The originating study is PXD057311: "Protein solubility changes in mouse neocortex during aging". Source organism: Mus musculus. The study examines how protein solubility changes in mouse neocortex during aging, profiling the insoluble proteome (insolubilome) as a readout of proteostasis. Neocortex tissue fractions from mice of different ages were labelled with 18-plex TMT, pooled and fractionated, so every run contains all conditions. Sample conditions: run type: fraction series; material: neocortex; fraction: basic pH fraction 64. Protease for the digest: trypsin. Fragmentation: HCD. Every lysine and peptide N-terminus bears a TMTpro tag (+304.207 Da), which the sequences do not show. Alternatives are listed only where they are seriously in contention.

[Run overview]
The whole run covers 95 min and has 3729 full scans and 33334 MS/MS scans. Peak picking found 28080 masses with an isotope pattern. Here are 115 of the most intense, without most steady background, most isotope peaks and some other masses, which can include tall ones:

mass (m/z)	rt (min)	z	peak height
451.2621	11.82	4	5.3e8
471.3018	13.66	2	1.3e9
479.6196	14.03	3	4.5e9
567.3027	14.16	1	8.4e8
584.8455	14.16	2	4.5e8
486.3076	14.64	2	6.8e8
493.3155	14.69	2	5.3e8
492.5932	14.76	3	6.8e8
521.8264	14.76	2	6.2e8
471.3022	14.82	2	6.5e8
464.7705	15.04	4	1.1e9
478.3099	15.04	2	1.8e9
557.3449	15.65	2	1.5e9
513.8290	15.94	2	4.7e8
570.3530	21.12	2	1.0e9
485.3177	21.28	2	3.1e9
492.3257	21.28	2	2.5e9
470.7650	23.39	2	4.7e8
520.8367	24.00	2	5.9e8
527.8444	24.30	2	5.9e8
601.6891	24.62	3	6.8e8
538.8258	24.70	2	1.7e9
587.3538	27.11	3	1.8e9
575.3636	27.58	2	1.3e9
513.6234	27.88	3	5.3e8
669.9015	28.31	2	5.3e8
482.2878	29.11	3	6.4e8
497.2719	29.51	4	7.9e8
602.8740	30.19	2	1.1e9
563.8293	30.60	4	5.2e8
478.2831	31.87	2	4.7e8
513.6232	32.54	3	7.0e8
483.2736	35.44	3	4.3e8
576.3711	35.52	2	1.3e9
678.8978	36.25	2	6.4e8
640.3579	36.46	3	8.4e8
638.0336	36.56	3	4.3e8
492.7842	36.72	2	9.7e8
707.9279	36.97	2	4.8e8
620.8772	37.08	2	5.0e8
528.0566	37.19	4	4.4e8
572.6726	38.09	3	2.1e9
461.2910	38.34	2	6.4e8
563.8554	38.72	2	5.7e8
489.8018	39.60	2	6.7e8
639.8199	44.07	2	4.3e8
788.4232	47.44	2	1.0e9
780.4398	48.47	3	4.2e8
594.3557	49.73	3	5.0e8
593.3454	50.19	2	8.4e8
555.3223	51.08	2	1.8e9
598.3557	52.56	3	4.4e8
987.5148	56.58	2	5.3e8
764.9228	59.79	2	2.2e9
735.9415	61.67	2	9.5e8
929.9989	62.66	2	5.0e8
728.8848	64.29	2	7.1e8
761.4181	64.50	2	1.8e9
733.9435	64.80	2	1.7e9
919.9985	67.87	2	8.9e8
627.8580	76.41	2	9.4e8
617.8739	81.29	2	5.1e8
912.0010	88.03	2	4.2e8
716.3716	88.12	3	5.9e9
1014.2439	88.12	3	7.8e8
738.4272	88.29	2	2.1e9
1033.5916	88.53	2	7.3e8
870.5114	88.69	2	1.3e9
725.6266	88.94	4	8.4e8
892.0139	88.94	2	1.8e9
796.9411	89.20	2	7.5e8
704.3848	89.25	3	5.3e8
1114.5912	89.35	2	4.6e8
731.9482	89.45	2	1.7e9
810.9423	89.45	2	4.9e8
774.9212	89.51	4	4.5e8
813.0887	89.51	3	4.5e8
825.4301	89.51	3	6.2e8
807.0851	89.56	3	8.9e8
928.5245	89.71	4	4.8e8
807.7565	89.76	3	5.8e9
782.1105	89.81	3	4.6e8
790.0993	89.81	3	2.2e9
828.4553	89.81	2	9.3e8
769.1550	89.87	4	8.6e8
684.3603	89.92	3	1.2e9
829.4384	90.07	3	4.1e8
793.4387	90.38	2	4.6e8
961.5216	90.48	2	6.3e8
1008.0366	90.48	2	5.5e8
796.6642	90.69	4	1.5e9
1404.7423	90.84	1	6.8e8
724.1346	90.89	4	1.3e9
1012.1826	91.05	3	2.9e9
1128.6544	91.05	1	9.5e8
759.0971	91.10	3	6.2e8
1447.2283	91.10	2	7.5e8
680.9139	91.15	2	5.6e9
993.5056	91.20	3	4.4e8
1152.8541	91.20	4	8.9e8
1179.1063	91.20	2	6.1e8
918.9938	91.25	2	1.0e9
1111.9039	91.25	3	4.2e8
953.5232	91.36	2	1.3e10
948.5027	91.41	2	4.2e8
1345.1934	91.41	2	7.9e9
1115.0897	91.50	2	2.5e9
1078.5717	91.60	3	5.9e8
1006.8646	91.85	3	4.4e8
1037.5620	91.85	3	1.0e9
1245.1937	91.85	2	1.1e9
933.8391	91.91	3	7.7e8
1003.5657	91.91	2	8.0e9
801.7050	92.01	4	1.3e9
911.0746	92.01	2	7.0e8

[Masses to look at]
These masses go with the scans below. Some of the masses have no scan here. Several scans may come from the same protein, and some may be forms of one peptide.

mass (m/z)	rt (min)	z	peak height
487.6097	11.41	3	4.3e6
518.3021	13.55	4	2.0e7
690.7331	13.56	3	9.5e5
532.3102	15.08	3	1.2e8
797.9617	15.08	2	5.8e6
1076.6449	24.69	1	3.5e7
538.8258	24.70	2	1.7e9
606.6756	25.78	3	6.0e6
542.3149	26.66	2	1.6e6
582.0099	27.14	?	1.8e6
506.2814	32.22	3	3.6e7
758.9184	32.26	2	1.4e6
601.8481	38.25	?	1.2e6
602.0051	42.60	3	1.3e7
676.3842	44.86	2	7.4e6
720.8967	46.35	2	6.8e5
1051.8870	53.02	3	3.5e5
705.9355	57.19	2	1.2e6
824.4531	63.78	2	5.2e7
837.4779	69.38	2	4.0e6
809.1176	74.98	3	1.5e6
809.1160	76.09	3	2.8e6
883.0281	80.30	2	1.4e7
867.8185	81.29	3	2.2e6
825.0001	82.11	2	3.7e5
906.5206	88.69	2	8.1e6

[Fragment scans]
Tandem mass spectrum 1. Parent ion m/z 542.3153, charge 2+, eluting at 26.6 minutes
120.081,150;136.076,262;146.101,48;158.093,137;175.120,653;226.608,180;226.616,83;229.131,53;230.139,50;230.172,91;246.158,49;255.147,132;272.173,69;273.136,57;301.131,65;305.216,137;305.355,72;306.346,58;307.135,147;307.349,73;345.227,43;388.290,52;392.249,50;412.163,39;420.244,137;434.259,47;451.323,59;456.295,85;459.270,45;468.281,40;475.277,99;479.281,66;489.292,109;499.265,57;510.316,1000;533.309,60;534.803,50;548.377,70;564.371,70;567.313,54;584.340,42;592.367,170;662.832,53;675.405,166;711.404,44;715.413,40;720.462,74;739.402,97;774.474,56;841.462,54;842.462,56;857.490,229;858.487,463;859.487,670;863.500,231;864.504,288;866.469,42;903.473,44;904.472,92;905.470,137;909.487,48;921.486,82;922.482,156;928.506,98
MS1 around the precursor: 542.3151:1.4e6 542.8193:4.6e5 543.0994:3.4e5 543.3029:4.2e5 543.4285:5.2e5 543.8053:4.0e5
Ions assigned:
158.093,y1-NH3
175.120,y1
229.131,y2-NH3
246.158,y2
305.216,cleaved tag
345.227,y3
392.249,b1
479.281,b2
510.316,parent-CH4SO++
533.309,parent-H2O++
564.371,a3
592.367,b3
675.405,b4-CH4SO
711.404,a4
739.402,b4
774.474,b5-CH4SO
Leading candidate: SSLM[+15.9949]VAR
Reliability: confident, 99%

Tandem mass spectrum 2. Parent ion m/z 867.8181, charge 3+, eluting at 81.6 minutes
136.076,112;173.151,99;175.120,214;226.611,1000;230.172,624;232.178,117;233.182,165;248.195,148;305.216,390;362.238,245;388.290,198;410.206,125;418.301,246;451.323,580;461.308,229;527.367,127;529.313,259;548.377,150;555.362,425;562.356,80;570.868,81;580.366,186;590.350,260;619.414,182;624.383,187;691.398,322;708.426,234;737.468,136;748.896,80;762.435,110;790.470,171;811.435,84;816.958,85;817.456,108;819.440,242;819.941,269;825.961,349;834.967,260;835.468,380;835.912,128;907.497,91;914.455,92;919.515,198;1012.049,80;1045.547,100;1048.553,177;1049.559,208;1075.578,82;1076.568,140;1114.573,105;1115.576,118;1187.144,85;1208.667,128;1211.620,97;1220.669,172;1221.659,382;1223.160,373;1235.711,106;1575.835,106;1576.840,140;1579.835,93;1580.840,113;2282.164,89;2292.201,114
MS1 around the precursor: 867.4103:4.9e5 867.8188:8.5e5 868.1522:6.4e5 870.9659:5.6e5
Ions assigned:
136.076,imm(Y)
305.216,cleaved tag
362.238,b1
451.323,y1
461.308,b2
562.356,a3
570.868,y4++
580.366,y2
590.350,b3
691.398,b4
708.426,y3
790.470,b5
919.515,b6
1048.553,b7
1049.559,b7 isotope
1211.620,b8
Leading candidate: GVETVEEYSYKQEK
Reliability: confident, 99%

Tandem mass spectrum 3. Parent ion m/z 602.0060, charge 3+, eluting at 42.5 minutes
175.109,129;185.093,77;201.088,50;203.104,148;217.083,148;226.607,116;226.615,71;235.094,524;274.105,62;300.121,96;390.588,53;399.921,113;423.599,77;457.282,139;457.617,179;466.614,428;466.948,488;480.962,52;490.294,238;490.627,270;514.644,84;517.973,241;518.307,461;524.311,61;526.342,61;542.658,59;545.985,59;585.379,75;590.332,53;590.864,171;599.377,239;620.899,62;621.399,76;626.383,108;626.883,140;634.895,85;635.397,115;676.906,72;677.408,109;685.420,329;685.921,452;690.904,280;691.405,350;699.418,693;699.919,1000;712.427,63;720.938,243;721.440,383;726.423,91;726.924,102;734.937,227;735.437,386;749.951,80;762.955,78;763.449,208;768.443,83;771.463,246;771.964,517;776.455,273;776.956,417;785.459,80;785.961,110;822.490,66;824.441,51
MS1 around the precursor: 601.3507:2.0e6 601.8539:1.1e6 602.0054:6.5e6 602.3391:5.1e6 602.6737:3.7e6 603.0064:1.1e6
Ions assigned:
217.083,y2-H2O
235.094,y2
526.342,b7-NH3++
590.864,b8-NH3++
599.377,b8++
626.383,b9-NH3++
626.883,b9-NH3++ isotope
634.895,b9++
635.397,b9++ isotope
690.904,b10-NH3++
691.405,b10-NH3++ isotope
699.418,b10++
699.919,b10++ isotope
726.423,b11-NH3++
726.924,b11-NH3++ isotope
734.937,b11++
735.437,b11++ isotope
776.455,b12-H2O++
776.956,b12-H2O++ isotope
785.459,b12++
785.961,b12++ isotope
Leading candidate: RLIRGPAEAEATTD
Reliability: fairly confident, 90%

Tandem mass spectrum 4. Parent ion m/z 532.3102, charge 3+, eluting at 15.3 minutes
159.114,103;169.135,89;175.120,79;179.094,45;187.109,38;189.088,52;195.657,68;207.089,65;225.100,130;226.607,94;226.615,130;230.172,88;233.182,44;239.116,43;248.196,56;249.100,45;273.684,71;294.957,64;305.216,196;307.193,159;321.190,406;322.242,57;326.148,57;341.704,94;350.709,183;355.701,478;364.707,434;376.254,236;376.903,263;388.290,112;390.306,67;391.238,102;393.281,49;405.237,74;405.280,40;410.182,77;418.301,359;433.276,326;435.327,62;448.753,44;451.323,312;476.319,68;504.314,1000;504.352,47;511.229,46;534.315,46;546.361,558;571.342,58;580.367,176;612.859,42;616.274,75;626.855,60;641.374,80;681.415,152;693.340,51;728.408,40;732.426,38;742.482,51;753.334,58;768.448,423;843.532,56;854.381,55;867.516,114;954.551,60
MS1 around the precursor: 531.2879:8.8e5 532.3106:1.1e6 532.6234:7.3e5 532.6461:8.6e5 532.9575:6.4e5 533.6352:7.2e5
Ions assigned:
159.114,SV-CO internal
187.109,SV internal
189.088,ST internal
207.089,HS-H2O internal
225.100,HS internal
305.216,cleaved tag
321.190,b3++
355.701,b4-H2O++
364.707,b4++
376.254,b1
405.237,b5-H2O++
448.753,b6-H2O++
451.323,y1
476.319,a2
504.314,b2
580.367,y2
641.374,b3
681.415,y3
728.408,b4
768.448,y4
867.516,y5
954.551,y6
Leading candidate: AQHSVSTEK
Reliability: confident, 99%
Probably mixed in: IQPVTHSGQHST (3+, m/z 532.62): b2 546.361, y6 616.274, b4 742.482, y7 753.334, b5 843.532, y8 854.381

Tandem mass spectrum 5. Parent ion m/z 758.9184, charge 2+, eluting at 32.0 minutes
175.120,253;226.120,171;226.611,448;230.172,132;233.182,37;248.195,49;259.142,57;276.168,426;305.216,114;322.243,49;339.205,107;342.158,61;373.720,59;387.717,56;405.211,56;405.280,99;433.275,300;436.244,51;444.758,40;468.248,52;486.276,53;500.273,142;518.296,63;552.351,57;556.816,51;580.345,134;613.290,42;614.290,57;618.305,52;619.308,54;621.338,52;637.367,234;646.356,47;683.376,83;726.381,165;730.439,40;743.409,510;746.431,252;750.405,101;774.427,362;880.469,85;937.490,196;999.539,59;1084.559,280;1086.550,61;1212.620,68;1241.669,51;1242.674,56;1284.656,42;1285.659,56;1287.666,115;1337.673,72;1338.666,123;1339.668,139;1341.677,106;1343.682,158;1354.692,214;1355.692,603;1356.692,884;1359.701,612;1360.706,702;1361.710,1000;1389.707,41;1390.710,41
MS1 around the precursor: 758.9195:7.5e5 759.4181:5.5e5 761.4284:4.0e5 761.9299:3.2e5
Ions assigned:
175.120,y1
259.142,y2-NH3
276.168,y2
305.216,cleaved tag
339.205,PQI internal
342.158,FGH internal
405.211,y3
405.280,a1
433.275,b1
436.244,b5++
468.248,PQIE internal
500.273,b6++
518.296,y4
552.351,a2
556.816,b7++
580.345,b2
621.338,b8++
637.367,b3
646.356,y5
726.381,y6-NH3
743.409,y6
746.431,a4
750.405,parent-NH3++
774.427,b4
880.469,y7
937.490,y8
999.539,b6
1084.559,y9
1241.669,b8
1242.674,b8 isotope
Leading candidate: QFGHPQIETR
Reliability: confident, 99%

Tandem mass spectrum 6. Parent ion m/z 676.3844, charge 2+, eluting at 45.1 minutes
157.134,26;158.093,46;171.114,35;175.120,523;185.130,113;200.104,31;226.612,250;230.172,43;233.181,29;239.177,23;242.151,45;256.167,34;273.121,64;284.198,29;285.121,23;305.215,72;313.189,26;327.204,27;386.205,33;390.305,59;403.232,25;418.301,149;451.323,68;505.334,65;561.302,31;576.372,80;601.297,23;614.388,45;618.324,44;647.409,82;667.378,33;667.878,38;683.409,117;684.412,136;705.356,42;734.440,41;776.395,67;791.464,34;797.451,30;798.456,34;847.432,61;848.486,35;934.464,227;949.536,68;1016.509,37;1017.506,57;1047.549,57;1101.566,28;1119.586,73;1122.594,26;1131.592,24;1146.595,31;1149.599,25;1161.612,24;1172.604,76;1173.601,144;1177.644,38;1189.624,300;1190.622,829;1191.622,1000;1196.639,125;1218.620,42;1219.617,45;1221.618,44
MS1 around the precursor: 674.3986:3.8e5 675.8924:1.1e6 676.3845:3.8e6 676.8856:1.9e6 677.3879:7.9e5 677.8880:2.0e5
Ions assigned:
158.093,y1-NH3
175.120,y1
273.121,y2-NH3
305.215,cleaved tag
386.205,y3-NH3
390.305,a1
403.232,y3
418.301,b1
505.334,b2
561.302,y5
576.372,b3
601.297,y6-NH3
618.324,y6
647.409,b4
667.378,parent-H2O++
667.878,parent-H2O++ isotope
705.356,y7
734.440,b5
776.395,y8
791.464,b6
847.432,y9
848.486,b7
934.464,y10
949.536,b8
1177.644,b10
Leading candidate: LSAASGGTLDR
Reliability: confident, 99%

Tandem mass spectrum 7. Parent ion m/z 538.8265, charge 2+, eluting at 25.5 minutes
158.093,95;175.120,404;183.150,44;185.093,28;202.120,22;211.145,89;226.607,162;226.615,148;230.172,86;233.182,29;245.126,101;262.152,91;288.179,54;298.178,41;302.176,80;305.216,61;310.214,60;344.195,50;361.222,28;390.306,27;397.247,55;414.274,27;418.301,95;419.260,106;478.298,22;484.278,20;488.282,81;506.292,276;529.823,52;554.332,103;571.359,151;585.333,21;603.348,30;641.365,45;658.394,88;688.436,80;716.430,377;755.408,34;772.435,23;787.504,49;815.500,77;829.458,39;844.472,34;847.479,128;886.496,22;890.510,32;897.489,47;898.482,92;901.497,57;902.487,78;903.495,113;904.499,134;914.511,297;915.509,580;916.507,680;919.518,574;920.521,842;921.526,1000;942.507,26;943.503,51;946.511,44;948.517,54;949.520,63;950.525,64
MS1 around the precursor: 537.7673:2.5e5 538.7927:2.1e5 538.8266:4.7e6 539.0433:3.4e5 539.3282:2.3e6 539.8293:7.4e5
Ions assigned:
158.093,y1-NH3
175.120,y1
245.126,y2-NH3
262.152,y2
298.178,SPL internal
305.216,cleaved tag
310.214,PLV internal
344.195,y3-NH3
361.222,y3
397.247,SPLV internal
419.260,b1
478.298,a2
488.282,b2-H2O
506.292,b2
529.823,parent-H2O++
554.332,y5-NH3
571.359,y5
585.333,b3-H2O
603.348,b3
641.365,y6-NH3
658.394,y6
688.436,a4
716.430,b4
787.504,a5
815.500,b5
Leading candidate: NSPLVSR
Reliability: confident, 99%

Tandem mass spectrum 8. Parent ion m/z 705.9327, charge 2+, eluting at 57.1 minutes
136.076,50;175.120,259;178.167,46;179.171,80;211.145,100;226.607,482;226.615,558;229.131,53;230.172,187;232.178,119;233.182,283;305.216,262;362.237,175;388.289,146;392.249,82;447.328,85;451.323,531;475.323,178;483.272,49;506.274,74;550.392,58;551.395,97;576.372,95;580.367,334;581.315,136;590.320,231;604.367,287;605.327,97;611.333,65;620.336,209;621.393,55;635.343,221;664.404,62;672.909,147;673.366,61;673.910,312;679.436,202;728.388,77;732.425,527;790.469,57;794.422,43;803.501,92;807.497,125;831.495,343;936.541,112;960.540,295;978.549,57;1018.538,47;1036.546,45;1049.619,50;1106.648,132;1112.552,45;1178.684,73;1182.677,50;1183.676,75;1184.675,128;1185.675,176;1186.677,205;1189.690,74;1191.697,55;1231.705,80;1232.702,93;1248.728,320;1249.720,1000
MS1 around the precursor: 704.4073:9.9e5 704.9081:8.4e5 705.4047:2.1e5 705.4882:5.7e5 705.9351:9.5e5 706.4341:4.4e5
Ions assigned:
305.216,cleaved tag
362.237,b1
447.328,a2
451.323,y1
475.323,b2
576.372,a3
580.367,y2
604.367,b3
679.436,y3
732.425,b4
790.469,y4-NH3
803.501,a5
807.497,y4
831.495,b5
936.541,y5
960.540,b6
1049.619,y6
Leading candidate: GLEQVEK
Reliability: confident, 99%

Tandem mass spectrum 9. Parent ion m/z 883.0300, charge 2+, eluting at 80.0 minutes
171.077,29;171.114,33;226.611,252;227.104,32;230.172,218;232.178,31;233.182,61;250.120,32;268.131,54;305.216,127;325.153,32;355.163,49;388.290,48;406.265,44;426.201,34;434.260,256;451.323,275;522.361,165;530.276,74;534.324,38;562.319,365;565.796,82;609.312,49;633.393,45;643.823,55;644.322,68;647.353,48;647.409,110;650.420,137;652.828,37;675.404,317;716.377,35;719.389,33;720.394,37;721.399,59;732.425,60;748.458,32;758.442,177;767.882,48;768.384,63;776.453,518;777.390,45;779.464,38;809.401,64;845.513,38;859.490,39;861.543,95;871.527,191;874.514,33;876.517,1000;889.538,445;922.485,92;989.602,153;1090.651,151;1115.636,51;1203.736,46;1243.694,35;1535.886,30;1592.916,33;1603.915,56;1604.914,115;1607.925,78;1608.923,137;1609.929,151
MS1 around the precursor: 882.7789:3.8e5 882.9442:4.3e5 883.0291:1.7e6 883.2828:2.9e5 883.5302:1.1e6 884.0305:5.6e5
Ions assigned:
227.104,PE internal
305.216,cleaved tag
355.163,PEQ internal
406.265,a1
426.201,PEQA internal
434.260,b1
451.323,y1
522.361,y2
534.324,a2
562.319,b2
633.393,y3-NH3
647.409,a3
650.420,y3
675.404,b3
748.458,a4
758.442,b4-H2O
776.453,b4
779.464,y4
859.490,y5-NH3
861.543,a5
871.527,b5-H2O
874.514,parent-NH3++
876.517,y5
889.538,b5
989.602,y6
1090.651,y7
1115.636,b7
1203.736,y8
1243.694,b8
Leading candidate: EQITLPEQAK
Reliability: confident, 99%

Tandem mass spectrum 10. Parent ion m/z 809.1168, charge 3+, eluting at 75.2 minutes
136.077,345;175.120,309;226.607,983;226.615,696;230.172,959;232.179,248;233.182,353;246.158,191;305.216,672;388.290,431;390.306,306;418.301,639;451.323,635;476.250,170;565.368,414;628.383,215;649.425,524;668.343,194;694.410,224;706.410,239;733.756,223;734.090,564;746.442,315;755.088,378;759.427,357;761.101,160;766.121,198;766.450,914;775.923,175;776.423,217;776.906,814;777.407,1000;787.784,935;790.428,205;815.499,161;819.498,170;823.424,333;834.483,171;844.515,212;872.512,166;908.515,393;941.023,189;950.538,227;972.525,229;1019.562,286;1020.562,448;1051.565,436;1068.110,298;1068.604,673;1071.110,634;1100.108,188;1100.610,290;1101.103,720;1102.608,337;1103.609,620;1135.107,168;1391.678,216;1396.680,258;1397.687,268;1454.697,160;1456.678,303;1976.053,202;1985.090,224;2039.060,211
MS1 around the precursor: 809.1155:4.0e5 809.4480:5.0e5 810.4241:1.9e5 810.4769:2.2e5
Ions assigned:
305.216,cleaved tag
390.306,a1
418.301,b1
451.323,y1
565.368,y2
628.383,y5++
694.410,y3
759.427,b4-CH4SO
787.784,parent-CH4SO+++
823.424,b4
872.512,b5-CH4SO
Leading candidate: LM[+15.9949]EEIM[+15.9949]SEKENK
Reliability: fairly confident, 90%

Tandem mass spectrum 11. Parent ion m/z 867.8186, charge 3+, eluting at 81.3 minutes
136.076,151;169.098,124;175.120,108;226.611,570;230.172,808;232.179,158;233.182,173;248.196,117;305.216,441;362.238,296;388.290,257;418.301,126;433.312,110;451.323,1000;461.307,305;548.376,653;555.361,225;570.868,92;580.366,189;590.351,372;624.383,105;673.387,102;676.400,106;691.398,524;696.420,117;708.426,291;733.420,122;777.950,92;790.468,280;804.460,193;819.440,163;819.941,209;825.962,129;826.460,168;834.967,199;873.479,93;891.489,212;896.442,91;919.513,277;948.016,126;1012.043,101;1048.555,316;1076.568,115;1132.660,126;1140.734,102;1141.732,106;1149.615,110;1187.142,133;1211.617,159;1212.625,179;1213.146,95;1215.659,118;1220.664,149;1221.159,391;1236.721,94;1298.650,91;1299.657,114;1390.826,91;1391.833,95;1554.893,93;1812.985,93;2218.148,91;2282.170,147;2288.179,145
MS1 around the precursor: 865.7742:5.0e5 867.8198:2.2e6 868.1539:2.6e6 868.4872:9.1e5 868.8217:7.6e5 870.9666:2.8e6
Same precursor as scan 2 and at about the same time. The peaks in common include that scan's b5, b6, b7, b8, y1, y2, y3 and y4++.
Ions assigned:
136.076,imm(Y)
305.216,cleaved tag
362.238,b1
433.312,a2
451.323,y1
461.307,b2
570.868,y4++
580.366,y2
590.351,b3
673.387,b4-H2O
691.398,b4
708.426,y3
790.468,b5
919.513,b6
1048.555,b7
1140.734,y4
1141.732,y4 isotope
1211.617,b8
1212.625,b8 isotope
1298.650,b9
1299.657,b9 isotope
1390.826,y6
1391.833,y6 isotope
Leading candidate: GVETVEEYSYKQEK
Reliability: confident, 99%

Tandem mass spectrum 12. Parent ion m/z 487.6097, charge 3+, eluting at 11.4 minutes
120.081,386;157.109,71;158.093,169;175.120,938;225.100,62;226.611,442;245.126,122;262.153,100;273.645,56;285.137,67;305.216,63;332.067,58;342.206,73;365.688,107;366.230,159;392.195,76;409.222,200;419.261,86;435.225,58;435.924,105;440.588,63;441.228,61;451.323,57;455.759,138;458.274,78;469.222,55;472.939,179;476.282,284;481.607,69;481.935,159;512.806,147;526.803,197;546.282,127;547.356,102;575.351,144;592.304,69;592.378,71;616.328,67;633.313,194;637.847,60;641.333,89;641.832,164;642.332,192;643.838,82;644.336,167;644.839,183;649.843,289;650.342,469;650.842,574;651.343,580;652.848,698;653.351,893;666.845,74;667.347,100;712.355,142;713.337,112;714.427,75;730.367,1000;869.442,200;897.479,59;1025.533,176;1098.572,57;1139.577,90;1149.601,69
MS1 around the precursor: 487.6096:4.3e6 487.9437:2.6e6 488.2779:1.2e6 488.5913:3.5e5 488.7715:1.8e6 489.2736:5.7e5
Ions assigned:
120.081,imm(F)
157.109,y1-H2O
158.093,y1-NH3
175.120,y1
225.100,SH internal
245.126,y2-NH3
262.153,y2
273.645,y4++
285.137,HF internal
305.216,cleaved tag
365.688,y6++
366.230,b4++
392.195,y3-NH3
409.222,y3
419.261,b1
435.225,y7-NH3++
458.274,b6++
469.222,PSHF internal
476.282,b2
481.607,parent-H2O+++
481.935,parent-NH3+++
526.803,b7++
546.282,y4
547.356,a3
575.351,b3
633.313,y5
712.355,y6-H2O
713.337,y6-NH3
714.427,b4-NH3
730.367,y6
869.442,y7-NH3
1025.533,y9-NH3
Leading candidate: NGVRPSHFSR
Reliability: confident, 99%

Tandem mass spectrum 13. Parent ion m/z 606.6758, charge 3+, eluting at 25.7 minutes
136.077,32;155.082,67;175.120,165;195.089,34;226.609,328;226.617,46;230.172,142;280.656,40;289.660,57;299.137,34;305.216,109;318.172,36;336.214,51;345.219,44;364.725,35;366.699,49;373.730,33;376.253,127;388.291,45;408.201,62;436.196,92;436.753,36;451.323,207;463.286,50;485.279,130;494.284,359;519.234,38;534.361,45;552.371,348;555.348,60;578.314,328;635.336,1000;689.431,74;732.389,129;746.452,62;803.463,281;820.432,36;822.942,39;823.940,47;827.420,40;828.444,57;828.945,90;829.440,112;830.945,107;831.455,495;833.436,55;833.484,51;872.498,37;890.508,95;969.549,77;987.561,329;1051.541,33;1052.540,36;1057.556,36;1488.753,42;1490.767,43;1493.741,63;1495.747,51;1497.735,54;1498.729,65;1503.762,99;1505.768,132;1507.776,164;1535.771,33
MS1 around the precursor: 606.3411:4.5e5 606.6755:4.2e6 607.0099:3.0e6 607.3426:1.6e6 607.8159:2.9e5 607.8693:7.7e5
Ions assigned:
136.077,imm(Y)
175.120,y1
305.216,cleaved tag
555.348,b5++
578.314,b3
Leading candidate: SGEVKQYQDR
Reliability: fairly confident, 90%

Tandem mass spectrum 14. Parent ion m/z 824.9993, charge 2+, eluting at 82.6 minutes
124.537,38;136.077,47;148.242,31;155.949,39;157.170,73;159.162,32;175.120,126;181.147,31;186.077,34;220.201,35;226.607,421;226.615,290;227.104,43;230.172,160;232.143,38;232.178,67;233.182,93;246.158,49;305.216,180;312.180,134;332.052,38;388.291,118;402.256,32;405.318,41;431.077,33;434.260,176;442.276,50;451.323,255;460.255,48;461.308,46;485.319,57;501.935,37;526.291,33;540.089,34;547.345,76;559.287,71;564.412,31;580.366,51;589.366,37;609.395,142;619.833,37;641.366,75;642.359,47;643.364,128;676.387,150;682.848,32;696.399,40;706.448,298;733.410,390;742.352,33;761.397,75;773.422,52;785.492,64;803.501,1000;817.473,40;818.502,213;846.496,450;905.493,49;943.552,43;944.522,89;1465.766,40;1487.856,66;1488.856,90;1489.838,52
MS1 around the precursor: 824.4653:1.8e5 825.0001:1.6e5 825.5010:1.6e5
Ions assigned:
305.216,cleaved tag
402.256,y5++
434.260,b1
451.323,y1
547.345,b2
609.395,y3
676.387,b3
706.448,y4
733.410,b4
785.492,y5-H2O
803.501,y5
818.502,a5
846.496,b5
943.552,b6
Leading candidate: ELEGLPPGTK
Reliability: confident, 99%

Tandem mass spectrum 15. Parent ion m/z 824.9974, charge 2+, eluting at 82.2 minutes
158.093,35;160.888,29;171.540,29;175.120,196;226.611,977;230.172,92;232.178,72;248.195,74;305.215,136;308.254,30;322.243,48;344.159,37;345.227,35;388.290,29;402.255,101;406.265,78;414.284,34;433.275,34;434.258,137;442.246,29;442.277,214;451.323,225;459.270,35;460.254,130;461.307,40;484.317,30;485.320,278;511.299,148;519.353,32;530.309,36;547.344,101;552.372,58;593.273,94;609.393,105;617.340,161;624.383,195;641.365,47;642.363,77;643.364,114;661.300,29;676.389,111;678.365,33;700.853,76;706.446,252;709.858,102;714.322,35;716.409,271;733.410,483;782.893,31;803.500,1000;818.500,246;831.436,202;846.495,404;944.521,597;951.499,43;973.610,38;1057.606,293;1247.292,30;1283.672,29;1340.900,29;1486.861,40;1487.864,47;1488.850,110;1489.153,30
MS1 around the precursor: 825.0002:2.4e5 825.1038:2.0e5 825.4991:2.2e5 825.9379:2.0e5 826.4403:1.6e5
Same precursor as scan 14 and at about the same time. Recurring here: that scan's b3, b4, b5, y1, y3, y4, y5 and y5++.
Ions assigned:
305.215,cleaved tag
402.255,y5++
406.265,a1
434.258,b1
451.323,y1
519.353,a2
547.344,b2
552.372,y2
609.393,y3
676.389,b3
706.446,y4
733.410,b4
803.500,y5
818.500,a5
846.495,b5
973.610,y7
Leading candidate: ELEGLPPGTK
Reliability: confident, 99%

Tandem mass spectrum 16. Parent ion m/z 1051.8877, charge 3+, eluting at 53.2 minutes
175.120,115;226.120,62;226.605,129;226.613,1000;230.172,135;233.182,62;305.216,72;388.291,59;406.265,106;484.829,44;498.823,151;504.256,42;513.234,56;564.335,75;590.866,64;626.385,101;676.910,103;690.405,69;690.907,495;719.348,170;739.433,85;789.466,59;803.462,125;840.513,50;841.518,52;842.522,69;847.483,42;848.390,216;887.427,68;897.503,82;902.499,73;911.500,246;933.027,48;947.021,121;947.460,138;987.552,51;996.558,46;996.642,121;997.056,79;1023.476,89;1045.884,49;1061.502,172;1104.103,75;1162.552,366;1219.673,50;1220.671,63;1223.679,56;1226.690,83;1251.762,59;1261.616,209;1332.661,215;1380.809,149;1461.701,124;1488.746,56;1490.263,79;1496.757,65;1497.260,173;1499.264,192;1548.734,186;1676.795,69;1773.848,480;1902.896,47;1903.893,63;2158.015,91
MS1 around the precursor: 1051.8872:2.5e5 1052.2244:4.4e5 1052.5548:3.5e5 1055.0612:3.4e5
Ions assigned:
175.120,y1
226.120,PQ internal
305.216,cleaved tag
406.265,b1
498.823,b4++
504.256,y4
513.234,PQSEA internal
564.335,b3
590.866,b6++
626.385,b7++
690.907,b8++
719.348,y6
739.433,b9++
803.462,b10++
848.390,y7
887.427,y16++
902.499,b12-H2O++
911.500,b12++
947.021,b13++
947.460,y8
987.552,b14-H2O++
996.558,b14++
996.642,b4
997.056,b14++ isotope
1045.884,parent-H2O+++
1061.502,y9
1104.103,b16++
1162.552,y10
1251.762,b7
1261.616,y11
1332.661,y12
1380.809,b8
1461.701,y13
1490.263,b23++
1548.734,y14
1676.795,y15
1773.848,y16
1902.896,y17
1903.893,y17 isotope
2158.015,y20
Leading candidate: TGTKPSAEPQSEAVTNVESQNTNR
Reliability: confident, 99%

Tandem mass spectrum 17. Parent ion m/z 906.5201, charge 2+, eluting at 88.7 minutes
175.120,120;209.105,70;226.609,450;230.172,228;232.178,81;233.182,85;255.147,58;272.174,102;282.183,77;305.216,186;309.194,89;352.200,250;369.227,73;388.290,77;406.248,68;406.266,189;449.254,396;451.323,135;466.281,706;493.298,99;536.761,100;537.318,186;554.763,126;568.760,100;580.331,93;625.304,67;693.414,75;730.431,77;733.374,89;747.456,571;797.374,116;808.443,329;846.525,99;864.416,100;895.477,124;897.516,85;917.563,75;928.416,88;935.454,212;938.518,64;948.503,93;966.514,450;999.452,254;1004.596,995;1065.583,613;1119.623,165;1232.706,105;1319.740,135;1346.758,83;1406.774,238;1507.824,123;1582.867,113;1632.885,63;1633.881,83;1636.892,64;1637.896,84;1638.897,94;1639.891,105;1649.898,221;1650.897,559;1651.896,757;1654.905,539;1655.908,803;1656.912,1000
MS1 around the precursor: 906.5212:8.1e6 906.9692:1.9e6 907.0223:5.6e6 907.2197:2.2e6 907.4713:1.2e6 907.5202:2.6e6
Ions assigned:
175.120,y1
255.147,y2-NH3
272.174,y2
282.183,PIA internal
305.216,cleaved tag
352.200,y3-NH3
369.227,y3
406.266,b1
449.254,y4-NH3
466.281,y4
493.298,b2
537.318,y5
580.331,b3
693.414,b4
730.431,y7-NH3
747.456,y7
808.443,b5
846.525,y8
895.477,b6
897.516,parent-H2O++
917.563,y9
938.518,a7
948.503,b7-H2O
966.514,b7
1004.596,y10
1065.583,b8
1119.623,y11
1232.706,y12
1319.740,y13
1346.758,b11
1406.774,y14
Leading candidate: TSSLDSAVPIAPPPR
Reliability: confident, 99%

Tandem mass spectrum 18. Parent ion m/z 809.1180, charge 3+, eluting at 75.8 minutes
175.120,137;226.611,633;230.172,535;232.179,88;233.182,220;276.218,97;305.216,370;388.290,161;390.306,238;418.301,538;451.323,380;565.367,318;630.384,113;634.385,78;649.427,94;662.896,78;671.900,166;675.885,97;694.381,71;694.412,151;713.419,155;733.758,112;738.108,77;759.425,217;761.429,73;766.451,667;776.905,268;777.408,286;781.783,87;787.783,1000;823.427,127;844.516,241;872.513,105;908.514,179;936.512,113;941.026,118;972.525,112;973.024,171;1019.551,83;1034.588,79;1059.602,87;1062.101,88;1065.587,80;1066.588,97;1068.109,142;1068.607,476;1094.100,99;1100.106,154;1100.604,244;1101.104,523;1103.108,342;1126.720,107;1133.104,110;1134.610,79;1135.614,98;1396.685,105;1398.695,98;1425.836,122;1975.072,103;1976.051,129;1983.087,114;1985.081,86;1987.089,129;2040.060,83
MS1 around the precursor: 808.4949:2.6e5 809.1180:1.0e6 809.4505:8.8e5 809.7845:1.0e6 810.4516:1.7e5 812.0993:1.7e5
The same precursor as scan 10. Recurring here: that scan's b1, b4, y1, y2 and y3.
Ions assigned:
305.216,cleaved tag
390.306,a1
418.301,b1
451.323,y1
565.367,y2
630.384,b3-CH4SO
662.896,y6-H2O++
671.900,y6++
694.381,b3
694.412,y3
759.425,b4-CH4SO
787.783,parent-CH4SO+++
823.427,b4
872.513,b5-CH4SO
908.514,a5
936.512,b5
1019.551,b6-CH4SO
1126.720,y4
1425.836,y7-CH4SO
Leading candidate: LM[+15.9949]EEIM[+15.9949]SEKENK
Reliability: confident, 99%

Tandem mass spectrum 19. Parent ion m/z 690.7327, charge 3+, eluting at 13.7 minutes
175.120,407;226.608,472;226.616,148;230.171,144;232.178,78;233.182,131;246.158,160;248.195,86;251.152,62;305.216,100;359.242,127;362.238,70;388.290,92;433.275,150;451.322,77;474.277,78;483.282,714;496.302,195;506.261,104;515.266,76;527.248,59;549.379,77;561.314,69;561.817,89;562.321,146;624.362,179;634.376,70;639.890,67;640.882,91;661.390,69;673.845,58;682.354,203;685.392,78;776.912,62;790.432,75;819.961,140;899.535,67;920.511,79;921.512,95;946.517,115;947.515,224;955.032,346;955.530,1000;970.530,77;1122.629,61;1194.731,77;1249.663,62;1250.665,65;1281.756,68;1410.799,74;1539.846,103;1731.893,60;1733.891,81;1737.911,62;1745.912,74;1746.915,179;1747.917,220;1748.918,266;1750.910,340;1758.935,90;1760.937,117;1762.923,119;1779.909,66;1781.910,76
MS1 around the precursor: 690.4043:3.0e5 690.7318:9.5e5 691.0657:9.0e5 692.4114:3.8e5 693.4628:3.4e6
Ions assigned:
175.120,y1
246.158,y2
305.216,cleaved tag
359.242,y3
433.275,b1
496.302,y4
624.362,y5
640.882,y8++
661.390,b3
790.432,b4
Leading candidate: QVEESHKQHLAR
Reliability: confident, 98%

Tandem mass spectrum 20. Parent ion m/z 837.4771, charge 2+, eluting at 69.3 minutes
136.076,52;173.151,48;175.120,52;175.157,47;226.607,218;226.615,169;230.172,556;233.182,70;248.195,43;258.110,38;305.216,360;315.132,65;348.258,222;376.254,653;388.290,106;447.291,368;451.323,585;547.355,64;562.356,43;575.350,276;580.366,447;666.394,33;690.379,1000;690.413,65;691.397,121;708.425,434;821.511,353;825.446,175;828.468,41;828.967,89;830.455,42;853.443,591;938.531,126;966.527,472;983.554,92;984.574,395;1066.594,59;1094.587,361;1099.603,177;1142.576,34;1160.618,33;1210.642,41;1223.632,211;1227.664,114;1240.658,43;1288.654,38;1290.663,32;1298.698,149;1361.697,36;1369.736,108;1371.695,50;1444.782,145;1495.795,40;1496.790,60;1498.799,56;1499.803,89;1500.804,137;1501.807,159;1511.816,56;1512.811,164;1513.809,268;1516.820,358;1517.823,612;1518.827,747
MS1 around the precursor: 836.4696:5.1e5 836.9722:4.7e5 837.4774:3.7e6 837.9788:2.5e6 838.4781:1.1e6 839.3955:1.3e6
Ions assigned:
136.076,imm(Y)
258.110,QE internal
305.216,cleaved tag
315.132,AQD internal
348.258,a1
376.254,b1
447.291,b2
451.323,y1
547.355,a3
562.356,y2-H2O
575.350,b3
580.366,y2
690.379,b4
690.413,y3-H2O
691.397,y3-NH3
708.425,y3
821.511,y4
825.446,a5
828.468,parent-H2O++
828.967,parent-NH3++
853.443,b5
938.531,a6
966.527,b6
984.574,y5
1066.594,a7
1094.587,b7
1099.603,y6
1210.642,y7-NH3
1223.632,b8
1227.664,y7
1298.698,y8
Leading candidate: AAQDYLQEK
Reliability: confident, 99%

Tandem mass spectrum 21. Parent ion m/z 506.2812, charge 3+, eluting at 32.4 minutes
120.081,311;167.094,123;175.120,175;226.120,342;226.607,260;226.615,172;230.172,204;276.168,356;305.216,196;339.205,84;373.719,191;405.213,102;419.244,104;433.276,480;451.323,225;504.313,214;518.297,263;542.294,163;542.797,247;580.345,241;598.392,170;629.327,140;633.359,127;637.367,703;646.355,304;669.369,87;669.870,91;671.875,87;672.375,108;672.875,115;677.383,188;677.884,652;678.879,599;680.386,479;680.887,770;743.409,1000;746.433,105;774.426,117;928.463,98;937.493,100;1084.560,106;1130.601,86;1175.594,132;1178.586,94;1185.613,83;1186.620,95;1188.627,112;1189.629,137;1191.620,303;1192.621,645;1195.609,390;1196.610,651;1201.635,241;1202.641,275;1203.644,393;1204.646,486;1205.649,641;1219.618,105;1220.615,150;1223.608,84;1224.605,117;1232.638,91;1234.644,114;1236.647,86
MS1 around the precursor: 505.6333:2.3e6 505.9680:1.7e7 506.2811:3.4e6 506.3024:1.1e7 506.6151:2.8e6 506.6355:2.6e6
Same neutral mass as scan 5, in a different charge state and at about the same time. Recurring here: that scan's y1, y2, y3, y4, y5, y6, y8 and y9.
Ions assigned:
120.081,imm(F)
175.120,y1
276.168,y2
305.216,cleaved tag
339.205,PQI internal
405.213,y3
433.276,b1
518.297,y4
580.345,b2
629.327,y5-NH3
637.367,b3
646.355,y5
743.409,y6
746.433,a4
774.426,b4
937.493,y8
1084.560,y9
Leading candidate: QFGHPQIETR
Reliability: confident, 99%

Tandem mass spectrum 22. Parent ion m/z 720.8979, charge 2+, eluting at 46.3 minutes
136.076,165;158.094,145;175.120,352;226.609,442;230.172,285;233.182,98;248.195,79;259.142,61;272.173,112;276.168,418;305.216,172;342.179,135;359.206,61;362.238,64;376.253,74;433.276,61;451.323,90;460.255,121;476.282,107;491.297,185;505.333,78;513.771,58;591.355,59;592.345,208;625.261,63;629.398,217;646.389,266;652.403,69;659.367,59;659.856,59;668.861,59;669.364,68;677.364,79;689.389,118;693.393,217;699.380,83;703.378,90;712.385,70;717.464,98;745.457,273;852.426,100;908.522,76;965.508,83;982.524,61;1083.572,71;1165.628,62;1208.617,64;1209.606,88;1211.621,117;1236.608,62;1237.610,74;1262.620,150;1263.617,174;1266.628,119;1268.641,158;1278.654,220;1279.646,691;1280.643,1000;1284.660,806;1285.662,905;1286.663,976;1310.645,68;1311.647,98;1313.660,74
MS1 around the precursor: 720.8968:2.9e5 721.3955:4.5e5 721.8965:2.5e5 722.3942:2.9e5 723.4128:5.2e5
Ions assigned:
136.076,imm(Y)
158.094,y1-NH3
175.120,y1
259.142,y2-NH3
276.168,y2
305.216,cleaved tag
362.238,b1
476.282,b2
646.389,b4
712.385,parent-NH3++
717.464,a5
745.457,b5
852.426,y7
908.522,b6
965.508,y8
1165.628,b8
Leading candidate: GNLGVYQETR
Reliability: confident, 99%

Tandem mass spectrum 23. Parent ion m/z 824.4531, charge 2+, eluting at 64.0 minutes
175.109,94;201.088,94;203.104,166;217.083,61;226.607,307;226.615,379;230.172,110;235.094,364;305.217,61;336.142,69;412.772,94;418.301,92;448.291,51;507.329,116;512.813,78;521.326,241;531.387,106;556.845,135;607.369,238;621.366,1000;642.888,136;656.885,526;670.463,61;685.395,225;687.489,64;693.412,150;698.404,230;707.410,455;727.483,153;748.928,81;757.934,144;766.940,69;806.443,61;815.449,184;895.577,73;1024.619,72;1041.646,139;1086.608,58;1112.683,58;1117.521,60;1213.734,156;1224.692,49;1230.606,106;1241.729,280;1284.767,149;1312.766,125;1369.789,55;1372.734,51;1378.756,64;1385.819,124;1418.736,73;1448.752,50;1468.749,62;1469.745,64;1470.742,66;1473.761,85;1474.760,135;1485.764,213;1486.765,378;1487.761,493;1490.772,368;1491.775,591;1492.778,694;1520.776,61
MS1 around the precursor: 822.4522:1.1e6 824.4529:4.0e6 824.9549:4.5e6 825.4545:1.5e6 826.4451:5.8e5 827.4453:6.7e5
Against scan 3, this peptide measures about 156.10 Da lighter. Shared peaks include scan 3's y2. Moved by the same mass, divided by the ion's charge: that scan's b8++ to 521.326 (b7++ here), b9++ to 556.845 (b8++ here), b10++ to 621.366 (b9++ here), b11++ to 656.885 (b10++ here), b12++ to 707.410 (b11++ here).
Ions assigned:
175.109,TT-CO internal
201.088,AE internal
203.104,TT internal
217.083,y2-H2O
235.094,y2
305.217,cleaved tag
336.142,y3
418.301,b1
448.291,b6-NH3++
512.813,b7-NH3++
521.326,b7++
531.387,b2
556.845,b8++
621.366,b9++
656.885,b10++
670.463,b3-NH3
687.489,b3
698.404,b11-H2O++
707.410,b11++
727.483,b4-NH3
748.928,b12-H2O++
757.934,b12++
815.449,parent-H2O++
895.577,b6-NH3
1024.619,b7-NH3
1041.646,b7
1112.683,b8
1117.521,y11
1213.734,a9
1224.692,b9-NH3
1230.606,y12
1241.729,b9
1284.767,a10
1312.766,b10
Leading candidate: LIRGPAEAEATTD
Reliability: confident, 99%

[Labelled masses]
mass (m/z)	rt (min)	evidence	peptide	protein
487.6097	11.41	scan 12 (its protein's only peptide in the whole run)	NGVRPSHFSR	Rps19 (rests on one peptide)
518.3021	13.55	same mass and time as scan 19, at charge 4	QVEESHKQHLAR	Olfm1
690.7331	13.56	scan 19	QVEESHKQHLAR	Olfm1
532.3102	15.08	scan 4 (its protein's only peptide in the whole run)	AQHSVSTEK	Phpt1 (rests on one peptide)
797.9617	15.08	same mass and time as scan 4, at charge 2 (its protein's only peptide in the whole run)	AQHSVSTEK	Phpt1 (rests on one peptide)
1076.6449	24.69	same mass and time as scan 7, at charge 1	NSPLVSR	Mdh2
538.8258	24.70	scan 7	NSPLVSR	Mdh2
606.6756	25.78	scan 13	SGEVKQYQDR	Sptb
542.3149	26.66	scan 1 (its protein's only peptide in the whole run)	SSLM[+15.9949]VAR	Akap8l (rests on one peptide)
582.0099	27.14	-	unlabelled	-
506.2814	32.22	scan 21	QFGHPQIETR	Sptb
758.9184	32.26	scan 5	QFGHPQIETR	Sptb
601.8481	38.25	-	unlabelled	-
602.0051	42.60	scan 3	RLIRGPAEAEATTD	Twf1
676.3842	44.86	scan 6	LSAASGGTLDR	Olfm1
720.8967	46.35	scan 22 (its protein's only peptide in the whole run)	GNLGVYQETR	Cd2bp2 (rests on one peptide)
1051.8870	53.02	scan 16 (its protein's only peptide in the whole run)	TGTKPSAEPQSEAVTNVESQNTNR	Lrfn5 (rests on one peptide)
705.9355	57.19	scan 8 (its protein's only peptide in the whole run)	GLEQVEK	Actn3 (rests on one peptide)
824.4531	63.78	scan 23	LIRGPAEAEATTD	Twf1
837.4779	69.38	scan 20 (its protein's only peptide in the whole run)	AAQDYLQEK	Heatr5b (rests on one peptide)
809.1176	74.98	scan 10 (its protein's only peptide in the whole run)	LM[+15.9949]EEIM[+15.9949]SEKENK	Ddx5 (rests on one peptide)
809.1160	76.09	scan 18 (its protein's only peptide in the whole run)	LM[+15.9949]EEIM[+15.9949]SEKENK	Ddx5 (rests on one peptide)
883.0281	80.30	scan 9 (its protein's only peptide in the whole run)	EQITLPEQAK	Ubxn7 (rests on one peptide)
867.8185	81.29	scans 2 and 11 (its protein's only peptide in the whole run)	GVETVEEYSYKQEK	Map3k4 (rests on one peptide)
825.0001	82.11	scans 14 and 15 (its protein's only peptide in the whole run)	ELEGLPPGTK	Znf280c (rests on one peptide)
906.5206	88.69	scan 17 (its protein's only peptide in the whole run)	TSSLDSAVPIAPPPR	Sh3rf1 (rests on one peptide)

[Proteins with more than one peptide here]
- Scans 3 and 23: 2 peptides of Twinfilin-1 (Twf1, Q91YR1). These scans cover residues 337-350 of its 350 residues.
- Scans 5, 13 and 21: 2 peptides of Spectrin beta chain (Sptb, Q3UGX2). These scans cover residues 708-717 and 922-931 of its 2329 residues.
- Scans 6 and 19: 2 peptides of Noelin (Olfm1, O88998). These scans cover residues 37-47 and 138-149 of its 485 residues.